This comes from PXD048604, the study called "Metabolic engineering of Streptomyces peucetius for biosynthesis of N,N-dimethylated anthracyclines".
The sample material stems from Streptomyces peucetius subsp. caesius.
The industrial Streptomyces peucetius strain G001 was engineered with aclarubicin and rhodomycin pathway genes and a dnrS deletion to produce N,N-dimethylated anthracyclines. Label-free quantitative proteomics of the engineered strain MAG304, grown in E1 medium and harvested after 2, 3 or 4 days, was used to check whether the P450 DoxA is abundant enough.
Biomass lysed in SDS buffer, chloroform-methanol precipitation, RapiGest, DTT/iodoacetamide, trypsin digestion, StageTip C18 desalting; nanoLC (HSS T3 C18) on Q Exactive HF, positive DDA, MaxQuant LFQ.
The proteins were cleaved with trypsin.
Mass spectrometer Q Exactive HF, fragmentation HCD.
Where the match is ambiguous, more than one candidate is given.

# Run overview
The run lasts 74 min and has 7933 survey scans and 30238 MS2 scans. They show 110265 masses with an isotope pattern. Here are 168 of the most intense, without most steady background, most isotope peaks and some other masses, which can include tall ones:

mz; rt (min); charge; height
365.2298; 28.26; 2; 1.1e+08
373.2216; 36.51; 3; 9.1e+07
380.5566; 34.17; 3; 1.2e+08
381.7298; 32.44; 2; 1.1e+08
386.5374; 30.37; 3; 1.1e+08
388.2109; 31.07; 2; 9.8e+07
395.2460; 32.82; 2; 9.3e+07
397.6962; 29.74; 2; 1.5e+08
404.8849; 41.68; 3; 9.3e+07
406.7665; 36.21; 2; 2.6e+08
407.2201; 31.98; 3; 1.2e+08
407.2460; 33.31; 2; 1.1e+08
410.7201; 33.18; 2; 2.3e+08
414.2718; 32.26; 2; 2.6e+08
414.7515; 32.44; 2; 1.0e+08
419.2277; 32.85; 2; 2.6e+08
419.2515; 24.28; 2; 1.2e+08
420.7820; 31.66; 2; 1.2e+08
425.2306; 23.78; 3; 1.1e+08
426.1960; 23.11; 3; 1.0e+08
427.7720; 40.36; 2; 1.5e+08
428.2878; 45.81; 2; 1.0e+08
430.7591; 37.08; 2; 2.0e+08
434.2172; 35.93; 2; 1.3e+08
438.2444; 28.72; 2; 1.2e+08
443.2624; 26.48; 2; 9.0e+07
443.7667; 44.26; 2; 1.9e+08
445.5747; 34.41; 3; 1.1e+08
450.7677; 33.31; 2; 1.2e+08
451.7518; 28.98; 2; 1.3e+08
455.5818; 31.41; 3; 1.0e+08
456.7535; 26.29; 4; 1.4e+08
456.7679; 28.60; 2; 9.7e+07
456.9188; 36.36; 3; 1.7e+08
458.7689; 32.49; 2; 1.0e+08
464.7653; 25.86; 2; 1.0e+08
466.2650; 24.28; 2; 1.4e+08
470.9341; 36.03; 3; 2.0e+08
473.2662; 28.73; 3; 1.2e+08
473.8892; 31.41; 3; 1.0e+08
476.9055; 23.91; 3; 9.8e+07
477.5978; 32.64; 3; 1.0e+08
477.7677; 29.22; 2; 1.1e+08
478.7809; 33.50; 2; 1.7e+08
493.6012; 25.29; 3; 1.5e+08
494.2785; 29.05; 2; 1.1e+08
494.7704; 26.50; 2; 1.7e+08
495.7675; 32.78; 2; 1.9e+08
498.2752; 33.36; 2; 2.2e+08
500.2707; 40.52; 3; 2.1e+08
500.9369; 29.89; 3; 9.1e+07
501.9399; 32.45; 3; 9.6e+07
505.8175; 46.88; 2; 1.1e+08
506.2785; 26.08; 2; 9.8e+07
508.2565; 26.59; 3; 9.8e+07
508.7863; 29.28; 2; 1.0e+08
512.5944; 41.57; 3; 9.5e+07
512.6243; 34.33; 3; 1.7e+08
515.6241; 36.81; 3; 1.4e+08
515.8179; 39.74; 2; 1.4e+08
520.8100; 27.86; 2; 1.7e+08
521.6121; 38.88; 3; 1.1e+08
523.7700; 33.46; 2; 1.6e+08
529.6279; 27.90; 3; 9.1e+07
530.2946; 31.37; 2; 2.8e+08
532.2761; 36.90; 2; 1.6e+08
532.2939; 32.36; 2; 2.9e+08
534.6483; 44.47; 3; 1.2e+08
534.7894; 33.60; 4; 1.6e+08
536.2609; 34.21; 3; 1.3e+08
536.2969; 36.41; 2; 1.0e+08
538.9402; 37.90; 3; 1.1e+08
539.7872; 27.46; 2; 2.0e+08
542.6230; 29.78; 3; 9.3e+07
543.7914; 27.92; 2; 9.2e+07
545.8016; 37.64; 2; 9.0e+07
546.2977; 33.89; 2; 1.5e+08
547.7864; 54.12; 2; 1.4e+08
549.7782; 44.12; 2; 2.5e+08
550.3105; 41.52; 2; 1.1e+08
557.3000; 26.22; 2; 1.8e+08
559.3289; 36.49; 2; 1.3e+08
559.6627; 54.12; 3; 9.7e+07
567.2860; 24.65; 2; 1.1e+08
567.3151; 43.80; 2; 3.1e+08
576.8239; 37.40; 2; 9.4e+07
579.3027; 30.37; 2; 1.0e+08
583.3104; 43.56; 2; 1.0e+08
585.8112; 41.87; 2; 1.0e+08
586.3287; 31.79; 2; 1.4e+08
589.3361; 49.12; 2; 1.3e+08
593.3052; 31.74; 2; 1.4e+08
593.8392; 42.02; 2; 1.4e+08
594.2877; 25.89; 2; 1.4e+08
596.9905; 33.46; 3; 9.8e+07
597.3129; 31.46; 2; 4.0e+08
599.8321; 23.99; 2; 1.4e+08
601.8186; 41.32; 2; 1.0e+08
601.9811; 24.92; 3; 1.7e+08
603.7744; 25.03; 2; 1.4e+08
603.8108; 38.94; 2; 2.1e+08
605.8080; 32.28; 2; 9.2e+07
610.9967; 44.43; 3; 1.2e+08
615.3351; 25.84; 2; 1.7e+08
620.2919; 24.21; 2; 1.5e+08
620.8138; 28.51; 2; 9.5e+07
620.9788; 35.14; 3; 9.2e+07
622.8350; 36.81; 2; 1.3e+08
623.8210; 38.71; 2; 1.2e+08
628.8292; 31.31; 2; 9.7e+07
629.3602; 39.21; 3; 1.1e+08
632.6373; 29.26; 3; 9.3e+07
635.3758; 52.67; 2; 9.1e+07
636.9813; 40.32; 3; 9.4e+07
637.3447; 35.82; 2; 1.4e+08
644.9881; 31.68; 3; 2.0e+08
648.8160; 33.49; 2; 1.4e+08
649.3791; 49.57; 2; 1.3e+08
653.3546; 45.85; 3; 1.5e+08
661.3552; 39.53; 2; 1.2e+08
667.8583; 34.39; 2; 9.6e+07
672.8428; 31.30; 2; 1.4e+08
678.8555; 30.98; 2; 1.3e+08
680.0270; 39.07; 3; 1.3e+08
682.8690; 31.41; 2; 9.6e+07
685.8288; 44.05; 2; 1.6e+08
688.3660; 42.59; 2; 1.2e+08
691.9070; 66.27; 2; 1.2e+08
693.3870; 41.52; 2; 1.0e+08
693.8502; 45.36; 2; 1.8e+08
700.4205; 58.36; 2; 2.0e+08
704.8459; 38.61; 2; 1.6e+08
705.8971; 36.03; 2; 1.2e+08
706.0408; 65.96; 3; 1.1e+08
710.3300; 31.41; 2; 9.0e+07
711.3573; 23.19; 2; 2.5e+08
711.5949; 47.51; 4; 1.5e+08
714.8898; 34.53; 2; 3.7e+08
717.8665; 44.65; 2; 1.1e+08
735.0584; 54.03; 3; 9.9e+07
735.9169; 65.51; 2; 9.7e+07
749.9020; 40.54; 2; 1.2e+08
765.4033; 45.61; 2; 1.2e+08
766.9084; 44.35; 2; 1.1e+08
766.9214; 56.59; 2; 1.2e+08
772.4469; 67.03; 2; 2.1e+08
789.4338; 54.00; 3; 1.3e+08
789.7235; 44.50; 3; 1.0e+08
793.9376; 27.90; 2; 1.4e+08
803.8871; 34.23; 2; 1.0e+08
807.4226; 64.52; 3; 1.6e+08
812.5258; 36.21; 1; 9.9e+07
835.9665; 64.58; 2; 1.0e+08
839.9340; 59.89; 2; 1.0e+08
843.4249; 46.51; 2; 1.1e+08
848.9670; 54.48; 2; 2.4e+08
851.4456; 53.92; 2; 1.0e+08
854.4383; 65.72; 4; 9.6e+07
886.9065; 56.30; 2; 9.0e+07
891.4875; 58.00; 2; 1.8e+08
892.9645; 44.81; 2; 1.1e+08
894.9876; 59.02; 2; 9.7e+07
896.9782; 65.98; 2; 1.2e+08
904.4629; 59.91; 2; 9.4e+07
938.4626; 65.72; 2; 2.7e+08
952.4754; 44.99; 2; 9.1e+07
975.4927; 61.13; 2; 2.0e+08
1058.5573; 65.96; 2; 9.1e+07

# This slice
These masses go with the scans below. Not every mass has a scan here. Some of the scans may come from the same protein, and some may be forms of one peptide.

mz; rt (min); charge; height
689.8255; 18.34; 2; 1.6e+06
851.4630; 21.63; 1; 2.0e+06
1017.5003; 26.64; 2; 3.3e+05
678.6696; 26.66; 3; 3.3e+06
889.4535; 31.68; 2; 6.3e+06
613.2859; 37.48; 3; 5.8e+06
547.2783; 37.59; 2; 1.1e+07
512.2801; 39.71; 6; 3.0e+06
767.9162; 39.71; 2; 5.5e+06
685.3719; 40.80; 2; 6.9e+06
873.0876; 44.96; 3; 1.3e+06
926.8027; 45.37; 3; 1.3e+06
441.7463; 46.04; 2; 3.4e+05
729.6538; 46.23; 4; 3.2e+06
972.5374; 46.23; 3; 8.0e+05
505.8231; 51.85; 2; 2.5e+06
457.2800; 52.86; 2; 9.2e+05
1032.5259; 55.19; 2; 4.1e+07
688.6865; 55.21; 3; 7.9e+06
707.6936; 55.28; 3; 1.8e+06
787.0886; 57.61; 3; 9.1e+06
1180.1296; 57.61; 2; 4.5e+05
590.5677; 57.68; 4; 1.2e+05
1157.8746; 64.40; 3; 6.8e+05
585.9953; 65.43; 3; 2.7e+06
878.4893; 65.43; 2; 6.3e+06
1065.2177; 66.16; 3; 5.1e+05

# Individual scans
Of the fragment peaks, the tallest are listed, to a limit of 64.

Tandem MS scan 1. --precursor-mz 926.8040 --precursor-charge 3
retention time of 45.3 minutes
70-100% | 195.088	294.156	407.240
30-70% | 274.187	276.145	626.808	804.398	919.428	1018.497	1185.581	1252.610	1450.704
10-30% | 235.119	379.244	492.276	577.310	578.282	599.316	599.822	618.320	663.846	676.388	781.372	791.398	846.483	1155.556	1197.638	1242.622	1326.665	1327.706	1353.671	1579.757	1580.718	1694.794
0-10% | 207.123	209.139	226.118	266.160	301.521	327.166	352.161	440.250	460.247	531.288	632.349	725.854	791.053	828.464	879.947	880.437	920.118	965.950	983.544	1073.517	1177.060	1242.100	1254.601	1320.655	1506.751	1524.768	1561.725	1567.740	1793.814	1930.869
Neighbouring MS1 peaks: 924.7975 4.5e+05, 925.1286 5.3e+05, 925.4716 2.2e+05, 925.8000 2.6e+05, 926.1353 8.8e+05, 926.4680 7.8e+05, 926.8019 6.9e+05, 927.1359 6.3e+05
Interpreted peaks: y6 618.320, y7 804.398, y8 919.428, y13 1450.704, y13^2 725.854, y14 1579.757, y15 1694.794, y16 1793.814, y17 1930.869, y17^2 965.950, y21^2 1185.581, y22^2 1242.100, y24^3 880.437, b2 195.088, b3 294.156, b4 407.240, b6 632.349, b8 846.483, b9 983.544, b9^2 492.276, b11 1197.638, b11^2 599.316, b12 1326.665, b12^2 663.846, y14-H2O 1561.725, y14-H2O^2 781.372, y21-NH3^2 1177.060, b3-H2O 276.145, b8-H2O 828.464, a3 266.160, a4 379.244, p-H2O^3 920.118, int(PH-CO) 207.123, int(PQ) 226.118, int(PH) 235.119, int(PQT) 327.166, int(HVD) 352.161, int(LPQT) 440.250, int(PQTLH) 577.310, b11^2 M+1 599.822
Rank 1: HGVLPQTLHVDEPSPHIDWDAGDIK at M+2 - probable
Source protein: Polyketide synthase (C4TAQ9)

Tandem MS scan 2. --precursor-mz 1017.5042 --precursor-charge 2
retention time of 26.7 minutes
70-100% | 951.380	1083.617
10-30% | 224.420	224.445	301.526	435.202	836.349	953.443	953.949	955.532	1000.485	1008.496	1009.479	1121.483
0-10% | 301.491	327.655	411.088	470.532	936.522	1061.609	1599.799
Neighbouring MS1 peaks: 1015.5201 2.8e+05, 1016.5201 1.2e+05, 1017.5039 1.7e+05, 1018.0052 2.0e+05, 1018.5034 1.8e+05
Interpreted peaks: y10 1083.617, y15 1599.799, b3 435.202, b7 836.349, b8 951.380, b10 1121.483, p-H2O^2 1008.496
Rank 1: YRDGSQEN[Deamidated]GIPREEALAK - possible

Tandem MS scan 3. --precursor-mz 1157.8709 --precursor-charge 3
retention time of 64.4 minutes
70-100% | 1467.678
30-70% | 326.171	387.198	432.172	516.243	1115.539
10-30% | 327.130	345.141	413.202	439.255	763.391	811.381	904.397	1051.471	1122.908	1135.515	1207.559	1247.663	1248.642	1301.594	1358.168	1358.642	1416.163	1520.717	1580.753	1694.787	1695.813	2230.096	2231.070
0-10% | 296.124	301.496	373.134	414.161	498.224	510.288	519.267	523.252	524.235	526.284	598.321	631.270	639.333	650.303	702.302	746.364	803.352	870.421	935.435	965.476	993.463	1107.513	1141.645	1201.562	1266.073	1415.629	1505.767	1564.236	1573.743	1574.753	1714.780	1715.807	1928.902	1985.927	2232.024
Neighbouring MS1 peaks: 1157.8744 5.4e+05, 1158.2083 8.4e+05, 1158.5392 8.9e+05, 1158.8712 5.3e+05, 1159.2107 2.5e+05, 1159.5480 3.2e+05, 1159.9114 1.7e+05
Interpreted peaks: y3 387.198, y4 516.243, y5 631.270, y6 702.302, y7 803.352, y8 904.397, y9 1051.471, y11 1207.559, y13 1467.678, y14 1580.753, y15 1694.787, y17 1928.902, y18 1985.927, y18^2 993.463, y20^2 1115.539, y22^2 1201.562, y23^2 1266.073, y24^2 1301.594, y26^2 1415.629, y28^2 1520.717, y29^2 1564.236, b3 345.141, b4 432.172, b8 870.421, y4-H2O 498.224, b3-H2O 327.130, b4-H2O 414.161, int(PLD) 326.171, int(AEGD) 373.134, int(SPLD) 413.202, int(PLDL) 439.255, int(PLDLA) 510.288, int(PLDLAE) 639.333, int(PFGPHN) 650.303
Rank 1: SEQSPLDLAEGDPFGPHNLPYGVFTTADEPDR - confident

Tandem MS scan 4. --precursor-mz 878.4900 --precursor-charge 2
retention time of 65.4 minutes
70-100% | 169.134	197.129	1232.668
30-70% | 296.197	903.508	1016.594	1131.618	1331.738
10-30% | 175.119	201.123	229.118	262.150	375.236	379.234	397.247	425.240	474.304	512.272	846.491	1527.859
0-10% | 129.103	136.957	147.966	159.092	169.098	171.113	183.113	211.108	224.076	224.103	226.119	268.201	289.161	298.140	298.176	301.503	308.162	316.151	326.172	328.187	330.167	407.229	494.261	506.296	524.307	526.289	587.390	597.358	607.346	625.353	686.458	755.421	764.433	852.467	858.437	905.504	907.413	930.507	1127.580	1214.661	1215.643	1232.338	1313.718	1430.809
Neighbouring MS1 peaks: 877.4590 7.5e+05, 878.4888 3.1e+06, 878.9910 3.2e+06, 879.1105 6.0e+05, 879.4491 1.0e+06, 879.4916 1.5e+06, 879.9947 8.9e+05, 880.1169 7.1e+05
Interpreted peaks: y1 175.119, y2 262.150, y3 375.236, y4 474.304, y5 587.390, y6 686.458, y7 846.491, y8 903.508, y9 1016.594, y10 1131.618, y11 1232.668, y12 1331.738, y13 1430.809, y14 1527.859, y14^2 764.433, b2 229.118, b3 326.172, b4 425.240, b5 524.307, b6 625.353, y11-H2O 1214.661, y11-NH3 1215.643, y12-H2O 1313.718, y14-H2O^2 755.421, b2-H2O 211.108, b3-H2O 308.162, b4-H2O 407.229, b5-H2O 506.296, b6-H2O 607.346, a2 201.123, a3 298.176, a4 397.247, a6 597.358, int(VP-CO) 169.134, int(LG) 171.113, int(VP) 197.129, int(VPV) 296.197, int(VTD-H2O) 298.140, int(VTD) 316.151, int(TDL) 330.167, int(PVVTD) 512.272
Rank 1: EVPVVTDLGC[Carbamidomethyl]VLVLSR - confident

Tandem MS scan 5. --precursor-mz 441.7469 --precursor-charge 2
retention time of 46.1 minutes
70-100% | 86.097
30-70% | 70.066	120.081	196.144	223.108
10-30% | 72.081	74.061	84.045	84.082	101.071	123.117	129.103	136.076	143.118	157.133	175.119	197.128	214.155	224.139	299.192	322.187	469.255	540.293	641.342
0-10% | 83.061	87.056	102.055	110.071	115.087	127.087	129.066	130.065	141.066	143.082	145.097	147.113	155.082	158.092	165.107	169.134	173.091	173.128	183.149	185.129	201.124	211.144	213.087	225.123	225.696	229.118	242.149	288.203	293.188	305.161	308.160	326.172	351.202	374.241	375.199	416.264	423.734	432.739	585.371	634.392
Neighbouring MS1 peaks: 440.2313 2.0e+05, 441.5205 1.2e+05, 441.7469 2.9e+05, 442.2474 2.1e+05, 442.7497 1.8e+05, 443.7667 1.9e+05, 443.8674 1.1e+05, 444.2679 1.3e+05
Interpreted peaks: y1 175.119, y2 322.187, y3 469.255, y4 540.293, y5 641.342, b2 242.149, y1-NH3 158.092, y2-NH3 305.161, b2-H2O 224.139, b2-NH3 225.123, b3-NH3 326.172, a1 101.071, a2 214.155, p-H2O^2 432.739, T immonium 74.061, Q-NH3 immonium 84.045, L/I immonium 86.097, F immonium 120.081
Rank 1: QLTAFFR - confident
Source protein: tRNA-specific adenosine deaminase (tadA, A0ABY6IBP1)

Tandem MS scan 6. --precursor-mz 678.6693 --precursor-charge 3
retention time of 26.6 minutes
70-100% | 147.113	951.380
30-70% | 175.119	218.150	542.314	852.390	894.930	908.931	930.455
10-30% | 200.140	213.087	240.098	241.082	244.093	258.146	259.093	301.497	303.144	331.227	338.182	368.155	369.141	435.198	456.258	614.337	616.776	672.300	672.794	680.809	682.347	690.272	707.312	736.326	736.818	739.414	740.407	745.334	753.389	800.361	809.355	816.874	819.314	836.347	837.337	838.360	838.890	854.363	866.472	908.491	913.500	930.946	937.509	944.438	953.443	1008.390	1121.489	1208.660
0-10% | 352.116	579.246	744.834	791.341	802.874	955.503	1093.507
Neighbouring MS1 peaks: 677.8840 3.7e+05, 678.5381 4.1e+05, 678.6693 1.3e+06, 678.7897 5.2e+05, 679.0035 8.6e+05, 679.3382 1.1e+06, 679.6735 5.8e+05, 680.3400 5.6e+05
Interpreted peaks: y1 147.113, y2 218.150, y8 913.500, y10^2 542.314, b3 435.198, b5 579.246, b6 707.312, b7 836.347, b8 951.380, b9 1008.390, b10 1121.489, b14^2 816.874, b15^2 852.390, b16^2 908.931, b17^2 944.438, y2-H2O 200.140, b2-NH3 303.144, b6-NH3 690.272, b7-NH3 819.314, int(EE-H2O) 241.082, int(EE) 259.093
Rank 1: YRDGSQEN[Deamidated]GIPREEALAK - confident

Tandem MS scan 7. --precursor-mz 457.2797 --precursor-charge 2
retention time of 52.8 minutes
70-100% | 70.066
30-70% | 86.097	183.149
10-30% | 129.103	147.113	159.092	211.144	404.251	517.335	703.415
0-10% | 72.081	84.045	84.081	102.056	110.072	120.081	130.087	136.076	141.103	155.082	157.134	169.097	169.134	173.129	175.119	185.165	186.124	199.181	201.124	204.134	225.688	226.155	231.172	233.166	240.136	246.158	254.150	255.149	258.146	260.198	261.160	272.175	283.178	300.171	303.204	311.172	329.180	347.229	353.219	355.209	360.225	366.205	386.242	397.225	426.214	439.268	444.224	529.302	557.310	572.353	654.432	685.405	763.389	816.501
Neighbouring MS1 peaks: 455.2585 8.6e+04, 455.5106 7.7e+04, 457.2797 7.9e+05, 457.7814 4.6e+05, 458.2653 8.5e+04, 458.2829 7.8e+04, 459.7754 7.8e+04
Interpreted peaks: y1 147.113, y2 260.198, y3 347.229, y4 404.251, y5 517.335, y6 703.415, y7 816.501, b2 211.144, b3 397.225, y1-H2O 129.103, y1-NH3 130.087, y4-H2O 386.242, y6-H2O 685.405, a2 183.149, int(SI-CO) 173.129, int(SI) 201.124, int(LGS-H2O) 240.136, int(LGS) 258.146, int(LW-CO) 272.175, int(LW) 300.171, int(WLGS) 444.224, P immonium 70.066, K-NH3 immonium 84.081, L/I immonium 86.097, W immonium 159.092
Rank 1: PLWLGSIK - possible or PLWLGSLK - possible
I/L variants: identical fragment masses.
Source protein: Polyketide synthase (C4TAQ9)

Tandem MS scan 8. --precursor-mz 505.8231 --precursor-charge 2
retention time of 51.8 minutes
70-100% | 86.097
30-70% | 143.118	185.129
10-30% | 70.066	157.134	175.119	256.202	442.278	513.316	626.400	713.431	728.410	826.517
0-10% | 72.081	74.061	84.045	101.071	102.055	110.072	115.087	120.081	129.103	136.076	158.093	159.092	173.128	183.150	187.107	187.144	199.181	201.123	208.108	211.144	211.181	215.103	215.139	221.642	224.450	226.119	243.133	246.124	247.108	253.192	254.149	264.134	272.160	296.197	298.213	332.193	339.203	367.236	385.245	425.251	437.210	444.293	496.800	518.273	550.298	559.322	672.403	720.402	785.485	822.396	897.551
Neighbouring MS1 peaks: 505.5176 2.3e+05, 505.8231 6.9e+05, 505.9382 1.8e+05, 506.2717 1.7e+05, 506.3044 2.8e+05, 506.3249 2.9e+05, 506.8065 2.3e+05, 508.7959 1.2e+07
Interpreted peaks: y1 175.119, y4 442.278, y5 513.316, y6 626.400, y7 713.431, y8 826.517, y9 897.551, b2 185.129, b3 298.213, b4 385.245, y1-NH3 158.093, y4-NH3 425.251, b4-H2O 367.236, a2 157.134, int(LS-CO) 173.128, int(PL-CO) 183.150, int(LS) 201.123, int(PL) 211.144, int(ALS-H2O) 254.149, int(ALS) 272.160, int(APLG) 339.203, P immonium 70.066, L/I immonium 86.097
Rank 1: IALSLAPLGR - confident
Source protein: TIGR03089 family protein (OGH68_13840, A0ABY6I627)

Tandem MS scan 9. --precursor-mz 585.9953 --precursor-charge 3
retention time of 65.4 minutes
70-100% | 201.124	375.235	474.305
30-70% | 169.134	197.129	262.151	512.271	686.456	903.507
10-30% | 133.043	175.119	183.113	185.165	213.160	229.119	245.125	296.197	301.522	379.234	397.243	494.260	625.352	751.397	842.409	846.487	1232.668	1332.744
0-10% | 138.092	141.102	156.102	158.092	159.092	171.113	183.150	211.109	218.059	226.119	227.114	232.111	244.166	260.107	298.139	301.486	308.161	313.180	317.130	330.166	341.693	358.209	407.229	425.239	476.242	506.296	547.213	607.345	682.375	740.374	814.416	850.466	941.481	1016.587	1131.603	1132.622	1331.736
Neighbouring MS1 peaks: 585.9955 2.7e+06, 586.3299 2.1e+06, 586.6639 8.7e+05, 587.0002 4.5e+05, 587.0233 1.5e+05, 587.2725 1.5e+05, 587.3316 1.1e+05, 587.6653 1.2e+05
Same neutral mass as scan 4, in a different charge state and at about the same time. Shared peaks include scan 4's y3, y4, y6, y7, y8, y9, y11 and y12.
Interpreted peaks: y1 175.119, y2 262.151, y3 375.235, y4 474.305, y6 686.456, y7 846.487, y8 903.507, y9 1016.587, y11 1232.668, y12 1331.736, b2 229.119, b4 425.239, b6 625.352, y1-NH3 158.092, y2-NH3 245.125, y3-NH3 358.209, b2-H2O 211.109, b3-H2O 308.161, b4-H2O 407.229, b5-H2O 506.296, b6-H2O 607.345, a2 201.124, a4 397.243, int(VP-CO) 169.134, int(LG) 171.113, int(VL-CO) 185.165, int(VP) 197.129, int(VL) 213.160, int(GC[Carbamidomethyl]) 218.059, int(C[Carbamidomethyl]V-CO) 232.111, int(C[Carbamidomethyl]V) 260.107, int(VPV) 296.197, int(GC[Carbamidomethyl]V) 317.130, int(TDL) 330.166, int(PVVTD) 512.271, C(cam) immonium 133.043, y12 M+1 1332.744
Rank 1: EVPVVTDLGC[Carbamidomethyl]VLVLSR - confident

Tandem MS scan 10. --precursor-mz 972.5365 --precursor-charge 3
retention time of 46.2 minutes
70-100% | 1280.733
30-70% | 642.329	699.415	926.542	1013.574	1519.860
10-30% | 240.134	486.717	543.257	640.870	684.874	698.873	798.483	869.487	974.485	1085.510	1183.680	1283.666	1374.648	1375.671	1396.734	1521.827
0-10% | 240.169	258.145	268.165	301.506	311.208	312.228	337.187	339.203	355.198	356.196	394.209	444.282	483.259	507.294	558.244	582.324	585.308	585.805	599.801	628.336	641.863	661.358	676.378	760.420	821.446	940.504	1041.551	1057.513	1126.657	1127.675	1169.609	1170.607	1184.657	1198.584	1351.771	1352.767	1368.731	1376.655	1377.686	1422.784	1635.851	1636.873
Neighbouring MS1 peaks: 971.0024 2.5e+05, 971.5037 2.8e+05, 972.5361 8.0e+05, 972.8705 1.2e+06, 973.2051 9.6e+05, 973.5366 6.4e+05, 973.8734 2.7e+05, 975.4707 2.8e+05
Interpreted peaks: y7 699.415, y8 798.483, y10 926.542, y11 1013.574, y11^2 507.294, y12 1126.657, y13 1183.680, y14 1280.733, y14^2 640.870, y15 1351.771, y17 1519.860, b3 312.228, b9 940.504, b10 1041.551, b11 1169.609, b11^2 585.308, b12^2 642.329, b13 1396.734, b13^2 698.873, b16 1635.851, a13 1368.731, int(PAA) 240.134, int(GIS) 258.145, int(PGI) 268.165, int(PAAP) 337.187, int(APGI) 339.203, int(PGIS) 355.198, int(QNI) 356.196, int(PAAPG) 394.209, int(PGISGA) 483.259, int(PHDAH) 558.244, b11^2 M+1 585.805, b11 M+1 1170.607, y15 M+1 1352.767
Rank 1: VVLPHDAHATQNIPAAPGISGAVPAAVVSR - confident

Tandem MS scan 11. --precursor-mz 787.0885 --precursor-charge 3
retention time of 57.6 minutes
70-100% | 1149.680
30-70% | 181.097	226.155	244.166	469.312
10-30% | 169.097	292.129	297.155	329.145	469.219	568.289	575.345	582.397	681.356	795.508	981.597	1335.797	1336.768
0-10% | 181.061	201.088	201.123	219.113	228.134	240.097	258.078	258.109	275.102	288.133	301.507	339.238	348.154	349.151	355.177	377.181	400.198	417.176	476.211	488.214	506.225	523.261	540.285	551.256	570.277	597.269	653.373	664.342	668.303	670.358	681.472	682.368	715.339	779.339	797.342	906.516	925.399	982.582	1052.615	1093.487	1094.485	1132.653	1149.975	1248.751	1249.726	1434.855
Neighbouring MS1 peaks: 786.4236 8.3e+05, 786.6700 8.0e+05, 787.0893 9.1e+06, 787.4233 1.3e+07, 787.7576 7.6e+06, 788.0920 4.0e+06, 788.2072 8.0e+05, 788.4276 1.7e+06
Interpreted peaks: y2 244.166, y4 469.312, y5 582.397, y6 681.472, y7 795.508, y8 981.597, y9 1052.615, y10 1149.680, y10^2 575.345, y11 1248.751, y12 1335.797, y13 1434.855, b2 292.129, b3 349.151, b5 597.269, b6 668.303, b7 797.342, b8 925.399, y2-H2O 226.155, y10-NH3 1132.653, b2-NH3 275.102, b7-H2O 779.339, b10-H2O 1093.487, b10-NH3 1094.485, int(PA) 169.097, int(AE) 201.088, int(FA) 219.113, int(QV) 228.134, int(EQ-H2O) 240.097, int(EQ) 258.109, int(AEQ) 329.145, int(LPK) 339.238, int(FAE) 348.154, int(PAW) 355.177, int(GTFA) 377.181, int(WNV) 400.198, int(PAWN) 469.219, int(FAEQ) 476.211, int(PAWNV) 568.289
Rank 1: YQGTFAEQVSVPAWNVLPKPK - confident

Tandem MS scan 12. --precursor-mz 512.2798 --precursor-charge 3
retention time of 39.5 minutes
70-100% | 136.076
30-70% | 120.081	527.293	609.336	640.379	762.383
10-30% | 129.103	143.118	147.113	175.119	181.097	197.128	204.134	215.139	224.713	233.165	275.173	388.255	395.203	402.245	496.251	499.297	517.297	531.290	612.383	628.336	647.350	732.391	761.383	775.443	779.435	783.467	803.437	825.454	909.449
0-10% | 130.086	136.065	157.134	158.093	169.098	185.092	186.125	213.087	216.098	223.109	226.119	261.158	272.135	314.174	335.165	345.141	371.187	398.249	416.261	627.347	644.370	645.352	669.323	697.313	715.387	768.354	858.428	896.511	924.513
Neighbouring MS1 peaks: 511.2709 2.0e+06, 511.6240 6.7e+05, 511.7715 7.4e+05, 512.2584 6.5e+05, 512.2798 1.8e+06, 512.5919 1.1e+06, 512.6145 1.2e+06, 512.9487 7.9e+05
Interpreted peaks: y1 147.113, y2 204.134, y3 275.173, y4 388.255, y5 517.297, y6 645.352, y7 732.391, b4 398.249, b5 527.293, b6 640.379, b7 803.437, y1-H2O 129.103, y1-NH3 130.086, y2-H2O 186.125, y6-H2O 627.347, y6-NH3 628.336, y6-H2O^2 314.174, y9-NH3^2 496.251, a5 499.297, a6 612.383, a7 775.443, int(SQ) 216.098, int(SQE) 345.141, Y immonium 136.076
Rank 1: GRLAELYSQELAGK - confident

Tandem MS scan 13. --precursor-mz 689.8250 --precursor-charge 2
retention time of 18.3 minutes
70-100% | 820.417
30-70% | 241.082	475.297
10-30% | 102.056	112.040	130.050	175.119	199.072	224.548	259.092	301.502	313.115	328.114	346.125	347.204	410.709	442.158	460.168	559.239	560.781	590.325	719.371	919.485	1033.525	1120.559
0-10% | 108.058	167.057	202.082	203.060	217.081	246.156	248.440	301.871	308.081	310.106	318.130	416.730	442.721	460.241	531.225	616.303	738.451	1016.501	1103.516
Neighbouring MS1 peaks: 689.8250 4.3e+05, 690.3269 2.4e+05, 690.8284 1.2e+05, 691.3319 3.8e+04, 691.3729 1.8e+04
Interpreted peaks: y1 175.119, y2 246.156, y3 347.204, y4 475.297, y5 590.325, y6 719.371, y7 820.417, y7^2 410.709, y8 919.485, y8^2 460.241, y9 1033.525, y10 1120.559, y10^2 560.781, b1 130.050, b2 259.092, b3 346.125, b4 460.168, b5 559.239, y9-NH3 1016.501, y11-H2O^2 616.303, b2-H2O 241.082, b3-H2O 328.114, b4-H2O 442.158, a1 102.056, a3 318.130, int(ES-H2O) 199.072, int(SN) 202.082, int(ES) 217.081
Rank 1: [Acetyl]-SESNVTEDKTAR - confident

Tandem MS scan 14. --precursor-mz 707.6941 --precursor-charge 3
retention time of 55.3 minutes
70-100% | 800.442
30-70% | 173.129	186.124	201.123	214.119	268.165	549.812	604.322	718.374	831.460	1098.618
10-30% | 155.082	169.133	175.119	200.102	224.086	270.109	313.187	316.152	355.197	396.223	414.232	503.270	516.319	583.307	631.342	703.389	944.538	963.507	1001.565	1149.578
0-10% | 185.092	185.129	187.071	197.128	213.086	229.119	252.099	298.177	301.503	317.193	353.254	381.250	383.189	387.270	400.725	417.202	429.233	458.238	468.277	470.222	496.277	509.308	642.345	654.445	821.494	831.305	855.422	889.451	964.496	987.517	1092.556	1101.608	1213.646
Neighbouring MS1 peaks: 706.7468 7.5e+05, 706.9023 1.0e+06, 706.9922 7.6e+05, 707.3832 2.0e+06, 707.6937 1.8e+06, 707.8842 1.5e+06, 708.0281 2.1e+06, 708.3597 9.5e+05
Interpreted peaks: y1 175.119, y3 317.193, y4 503.270, y5 604.322, y6 703.389, y7 800.442, y7^2 400.725, y8 963.507, y9 1092.556, y10 1149.578, b2 214.119, b3 313.187, b4 414.232, b6 642.345, b4-H2O 396.223, b5-H2O 509.308, b9-H2O 855.422, a2 186.124, int(PVT) 298.177, int(LDS) 316.152, int(VTLD) 429.233, int(VTWA) 458.238
Rank 1: [Carbamidomethyl]-GVVTLDSSGVGEYPVTWAAR - likely

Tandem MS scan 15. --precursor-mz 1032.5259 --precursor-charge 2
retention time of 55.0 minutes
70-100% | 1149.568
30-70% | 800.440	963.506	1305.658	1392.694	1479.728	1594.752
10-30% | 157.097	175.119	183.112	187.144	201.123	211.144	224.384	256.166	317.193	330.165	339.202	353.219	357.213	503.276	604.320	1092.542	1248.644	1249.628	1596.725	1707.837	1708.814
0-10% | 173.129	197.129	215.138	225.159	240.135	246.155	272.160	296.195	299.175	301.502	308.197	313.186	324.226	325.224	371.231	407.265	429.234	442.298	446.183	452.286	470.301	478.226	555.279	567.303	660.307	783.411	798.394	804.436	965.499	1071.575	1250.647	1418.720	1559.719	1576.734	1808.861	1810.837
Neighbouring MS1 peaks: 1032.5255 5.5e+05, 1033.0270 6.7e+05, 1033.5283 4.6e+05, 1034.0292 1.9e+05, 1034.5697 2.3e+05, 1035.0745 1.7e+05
Interpreted peaks: y1 175.119, y2 246.155, y3 317.193, y4 503.276, y5 604.320, y7 800.440, y8 963.506, y9 1092.542, y10 1149.568, y11 1248.644, y12 1305.658, y13 1392.694, y14 1479.728, y15 1594.752, y16 1707.837, b2 157.097, b3 256.166, b4 357.213, b5 470.301, y7-NH3 783.411, y15-H2O 1576.734, b4-H2O 339.202, b5-H2O 452.286, b9-H2O 798.394, int(VT-CO) 173.129, int(VT-H2O) 183.112, int(TL-CO) 187.144, int(PV) 197.129, int(VT) 201.123, int(TL) 215.138, int(TLD) 330.165, int(VTLD) 429.234
Rank 1: GVVTLDSSGVGEYPVTWAAR - confident

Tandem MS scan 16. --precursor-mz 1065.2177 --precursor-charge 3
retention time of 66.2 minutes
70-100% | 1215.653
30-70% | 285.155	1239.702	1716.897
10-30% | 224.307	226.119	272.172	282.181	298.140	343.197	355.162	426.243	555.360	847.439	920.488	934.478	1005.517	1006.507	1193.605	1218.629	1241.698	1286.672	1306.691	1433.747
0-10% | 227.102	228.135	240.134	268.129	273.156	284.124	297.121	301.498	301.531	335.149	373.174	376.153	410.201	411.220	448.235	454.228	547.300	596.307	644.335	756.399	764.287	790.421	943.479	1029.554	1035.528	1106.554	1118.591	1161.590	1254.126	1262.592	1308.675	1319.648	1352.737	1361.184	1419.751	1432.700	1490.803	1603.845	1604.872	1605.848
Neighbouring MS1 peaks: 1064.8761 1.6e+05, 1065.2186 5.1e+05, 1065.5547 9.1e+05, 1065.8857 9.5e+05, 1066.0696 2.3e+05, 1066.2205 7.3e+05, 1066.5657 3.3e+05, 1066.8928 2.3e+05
Interpreted peaks: y2 335.149, y3 448.235, y4 547.300, y7 790.421, y8 847.439, y9 934.478, y10 1005.517, y11 1118.591, y12 1215.653, y13 1286.672, y14 1433.747, y16 1603.845, b11 1262.592, b12 1319.648, b13 1432.700, b9-H2O 943.479, b24-H2O^2 1193.605, int(SGK) 273.156, int(APL) 282.181, int(GSVV) 343.197, int(PYDSWD) 764.287
Rank 1: LLSGKPYDSWDGLSAGLFAPLASGGSVVLC[Carbamidomethyl]R - confident
Source protein: TIGR03089 family protein (OGH68_13840, A0ABY6I627)

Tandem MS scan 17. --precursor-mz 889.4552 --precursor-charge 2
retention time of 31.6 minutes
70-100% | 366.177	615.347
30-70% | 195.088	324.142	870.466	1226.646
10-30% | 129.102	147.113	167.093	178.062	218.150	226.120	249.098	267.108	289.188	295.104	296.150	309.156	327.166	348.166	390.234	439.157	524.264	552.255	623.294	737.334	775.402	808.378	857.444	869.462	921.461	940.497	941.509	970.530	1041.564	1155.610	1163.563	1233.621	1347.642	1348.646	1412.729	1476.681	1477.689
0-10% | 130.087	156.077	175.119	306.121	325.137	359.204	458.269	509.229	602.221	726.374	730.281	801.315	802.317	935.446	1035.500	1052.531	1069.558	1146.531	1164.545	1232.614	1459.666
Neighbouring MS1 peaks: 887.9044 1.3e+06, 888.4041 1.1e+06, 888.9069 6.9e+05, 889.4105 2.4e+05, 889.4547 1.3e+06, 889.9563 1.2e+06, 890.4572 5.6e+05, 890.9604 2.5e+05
Interpreted peaks: y1 147.113, y2 218.150, y3 289.188, y4 390.234, y6 615.347, y8 857.444, y9 970.530, y10 1041.564, y11 1155.610, y12 1226.646, y13 1412.729, y14^2 775.402, b3 366.177, b4 552.255, b5 623.294, b6 737.334, b7 808.378, b8 921.461, b9 1035.500, b10 1163.563, y1-H2O 129.102, y1-NH3 130.087, y7-NH3 726.374, b3-H2O 348.166, b10-NH3 1146.531, a4 524.264, int(QP) 226.120, int(EH-H2O) 249.098, int(EH) 267.108, int(PQT-H2O) 309.156, int(PQT) 327.166, int(HWAN) 509.229
Rank 1: VEHWANALNQPQTAAK - confident

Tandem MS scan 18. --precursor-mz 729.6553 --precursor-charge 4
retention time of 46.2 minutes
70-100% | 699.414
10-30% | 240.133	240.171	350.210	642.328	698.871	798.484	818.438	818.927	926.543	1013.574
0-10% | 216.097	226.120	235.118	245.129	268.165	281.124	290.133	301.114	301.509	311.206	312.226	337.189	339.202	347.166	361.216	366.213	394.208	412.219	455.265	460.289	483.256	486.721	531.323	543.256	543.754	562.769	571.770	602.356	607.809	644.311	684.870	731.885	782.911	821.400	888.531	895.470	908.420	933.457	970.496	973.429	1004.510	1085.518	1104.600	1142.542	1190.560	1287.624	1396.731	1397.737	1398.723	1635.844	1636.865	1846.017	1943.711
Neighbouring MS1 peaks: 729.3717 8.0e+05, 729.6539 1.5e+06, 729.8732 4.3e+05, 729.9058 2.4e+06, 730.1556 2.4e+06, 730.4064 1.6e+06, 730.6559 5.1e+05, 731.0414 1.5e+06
Same neutral mass as scan 10, at another charge and at about the same time. Shared peaks include that scan's b12^2, b13, b13^2, b16, y7, y8, y10 and y11.
Interpreted peaks: y3 361.216, y4 460.289, y5 531.323, y6 602.356, y7 699.414, y7^2 350.210, y8 798.484, y10 926.543, y11 1013.574, b3 312.226, b12^2 642.328, b13 1396.731, b13^2 698.871, b15^2 782.911, b16 1635.844, b16^2 818.438, b18^2 895.470, y2-NH3 245.129, y10-NH3^2 455.265, int(SGA) 216.097, int(APG) 226.120, int(PH) 235.118, int(PAA) 240.133, int(PGI) 268.165, int(PAAP) 337.189, int(APGI) 339.202, int(PAAPG) 394.208, int(PGISG) 412.219, int(PGISGA) 483.256, b13 M+1 1397.737
Rank 1: VVLPHDAHATQNIPAAPGISGAVPAAVVSR - probable

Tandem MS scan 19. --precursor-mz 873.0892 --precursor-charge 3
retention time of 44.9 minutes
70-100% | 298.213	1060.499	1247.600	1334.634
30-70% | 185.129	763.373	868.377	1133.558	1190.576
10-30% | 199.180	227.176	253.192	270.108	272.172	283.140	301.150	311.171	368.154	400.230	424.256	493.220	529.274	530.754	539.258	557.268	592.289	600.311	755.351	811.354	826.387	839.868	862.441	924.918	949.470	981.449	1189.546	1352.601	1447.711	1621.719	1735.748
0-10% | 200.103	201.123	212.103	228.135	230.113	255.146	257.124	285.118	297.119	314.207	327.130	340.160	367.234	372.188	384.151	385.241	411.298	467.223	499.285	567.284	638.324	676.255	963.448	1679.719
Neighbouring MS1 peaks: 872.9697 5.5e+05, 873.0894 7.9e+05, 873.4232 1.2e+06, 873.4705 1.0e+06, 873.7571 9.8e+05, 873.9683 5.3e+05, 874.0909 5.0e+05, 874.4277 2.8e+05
Interpreted peaks: y4 493.220, y5 592.289, y6 755.351, y7 826.387, y8 963.448, y9 1060.499, y9^2 530.754, y10 1189.546, y11 1352.601, y14 1621.719, y14^2 811.354, y15^2 839.868, y16 1735.748, y16^2 868.377, y17^2 924.918, b3 301.150, b4 372.188, b7 557.268, b3-H2O 283.140, b7-H2O 539.258, b8-H2O 638.324, int(GGP) 212.103, int(GAV) 228.135, int(QAG) 257.124, int(PGD) 270.108, int(GPGD) 327.130
Rank 1: ATQAGGAVLLGGPGDYEPHAYVC[Carbamidomethyl]SAR - confident
Another precursor seems to contribute: AIILSGGPSSVYAEGAPR [z=2] - b2 185.129, y2 272.172, b3 298.213, y4 400.230, b4 411.298, y5 529.274, y6 600.311, y7 763.373, y8 862.441, y9 949.470, y11 1133.558, y12 1190.576, y13 1247.600, y14 1334.634, y15 1447.711

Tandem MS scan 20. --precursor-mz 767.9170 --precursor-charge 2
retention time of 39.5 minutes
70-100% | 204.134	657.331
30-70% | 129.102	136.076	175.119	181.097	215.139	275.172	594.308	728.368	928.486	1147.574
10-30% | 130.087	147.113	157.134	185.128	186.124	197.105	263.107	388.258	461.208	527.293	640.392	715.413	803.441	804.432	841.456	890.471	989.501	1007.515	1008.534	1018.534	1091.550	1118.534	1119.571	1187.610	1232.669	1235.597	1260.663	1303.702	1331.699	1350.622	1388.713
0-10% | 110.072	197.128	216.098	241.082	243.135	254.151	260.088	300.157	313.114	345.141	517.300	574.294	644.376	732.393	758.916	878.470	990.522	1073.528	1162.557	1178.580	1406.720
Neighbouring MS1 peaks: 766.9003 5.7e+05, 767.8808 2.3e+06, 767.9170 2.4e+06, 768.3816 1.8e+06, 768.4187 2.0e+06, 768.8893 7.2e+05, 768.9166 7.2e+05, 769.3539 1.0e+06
The same neutral mass as scan 12, at another charge and at about the same time. Recurring here: that scan's b5, b7, y1, y2, y3, y4, y5 and y7.
Interpreted peaks: y1 147.113, y2 204.134, y3 275.172, y4 388.258, y5 517.300, y7 732.393, y9 1008.534, b5 527.293, b7 803.441, b8 890.471, b9 1018.534, b10 1147.574, b10^2 574.294, b11 1260.663, b12 1331.699, b13 1388.713, y1-H2O 129.102, y1-NH3 130.087, y2-H2O 186.124, y9-H2O 990.522, y10-H2O 1119.571, y12-H2O 1303.702, b2-NH3 197.105, a11 1232.669, p-H2O^2 758.916, int(SQE) 345.141, Y immonium 136.076
Rank 1: GRLAELYSQELAGK - confident
Another precursor seems to contribute: ALDGSYSLAPVGGGDR [z=2] - y1 175.119, b2 185.128, b3 300.157, y5 461.208, y7 657.331, y8 728.368, y9 841.456, y10 928.486, y11 1091.550, y12 1178.580, y13 1235.597, y14 1350.622

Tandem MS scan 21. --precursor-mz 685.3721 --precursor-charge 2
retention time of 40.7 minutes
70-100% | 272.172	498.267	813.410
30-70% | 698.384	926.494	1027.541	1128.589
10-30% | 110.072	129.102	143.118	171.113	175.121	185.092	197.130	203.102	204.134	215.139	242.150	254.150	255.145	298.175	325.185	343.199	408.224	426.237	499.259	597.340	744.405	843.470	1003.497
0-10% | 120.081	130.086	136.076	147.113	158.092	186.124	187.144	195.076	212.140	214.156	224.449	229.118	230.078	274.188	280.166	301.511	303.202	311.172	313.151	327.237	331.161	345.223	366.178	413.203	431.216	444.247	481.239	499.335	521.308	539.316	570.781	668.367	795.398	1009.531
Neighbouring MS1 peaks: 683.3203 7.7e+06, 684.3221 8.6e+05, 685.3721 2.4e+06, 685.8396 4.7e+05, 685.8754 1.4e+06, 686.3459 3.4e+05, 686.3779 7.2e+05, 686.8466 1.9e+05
Interpreted peaks: none
Rank 1: unidentified

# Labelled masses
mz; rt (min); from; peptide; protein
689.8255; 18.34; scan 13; [Acetyl]-SESNVTEDKTAR; -
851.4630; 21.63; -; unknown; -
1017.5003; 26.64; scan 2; YRDGSQEN[Deamidated]GIPREEALAK (uncertain); -
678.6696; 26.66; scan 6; YRDGSQEN[Deamidated]GIPREEALAK; -
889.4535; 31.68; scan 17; VEHWANALNQPQTAAK; -
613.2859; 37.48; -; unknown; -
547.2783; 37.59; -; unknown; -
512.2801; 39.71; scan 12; GRLAELYSQELAGK; -
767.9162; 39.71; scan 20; GRLAELYSQELAGK; -
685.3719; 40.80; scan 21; unknown; -
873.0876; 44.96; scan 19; ATQAGGAVLLGGPGDYEPHAYVC[Carbamidomethyl]SAR; -
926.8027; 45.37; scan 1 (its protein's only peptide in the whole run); HGVLPQTLHVDEPSPHIDWDAGDIK at M+2; Polyketide synthase (C4TAQ9) (rests on one peptide)
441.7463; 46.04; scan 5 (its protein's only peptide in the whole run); QLTAFFR; tadA (rests on one peptide)
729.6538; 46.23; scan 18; VVLPHDAHATQNIPAAPGISGAVPAAVVSR; -
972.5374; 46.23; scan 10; VVLPHDAHATQNIPAAPGISGAVPAAVVSR; -
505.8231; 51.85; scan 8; IALSLAPLGR; TIGR03089 family protein (A0ABY6I627)
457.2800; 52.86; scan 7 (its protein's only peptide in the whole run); PLWLGSIK (I or L uncertain); Polyketide synthase (C4TAQ9) (rests on one peptide)
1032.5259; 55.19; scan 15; GVVTLDSSGVGEYPVTWAAR; -
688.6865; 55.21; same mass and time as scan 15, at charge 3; GVVTLDSSGVGEYPVTWAAR; -
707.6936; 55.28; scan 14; [Carbamidomethyl]-GVVTLDSSGVGEYPVTWAAR (uncertain); -
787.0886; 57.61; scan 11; YQGTFAEQVSVPAWNVLPKPK; -
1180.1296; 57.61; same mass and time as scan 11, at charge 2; YQGTFAEQVSVPAWNVLPKPK; -
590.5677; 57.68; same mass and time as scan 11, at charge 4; YQGTFAEQVSVPAWNVLPKPK; -
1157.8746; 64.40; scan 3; SEQSPLDLAEGDPFGPHNLPYGVFTTADEPDR; -
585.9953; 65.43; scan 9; EVPVVTDLGC[Carbamidomethyl]VLVLSR; -
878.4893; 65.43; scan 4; EVPVVTDLGC[Carbamidomethyl]VLVLSR; -
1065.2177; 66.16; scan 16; LLSGKPYDSWDGLSAGLFAPLASGGSVVLC[Carbamidomethyl]R; TIGR03089 family protein (A0ABY6I627)

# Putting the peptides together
- Scans 1 and 7: 2 peptides of Polyketide synthase (C4TAQ9). These scans cover residues 292-299 and 323-347 of its 365 residues.
- Scans 8 and 16: 2 peptides of TIGR03089 family protein (OGH68_13840, A0ABY6I627). These scans cover residues 120-129 and 196-226 of its 250 residues.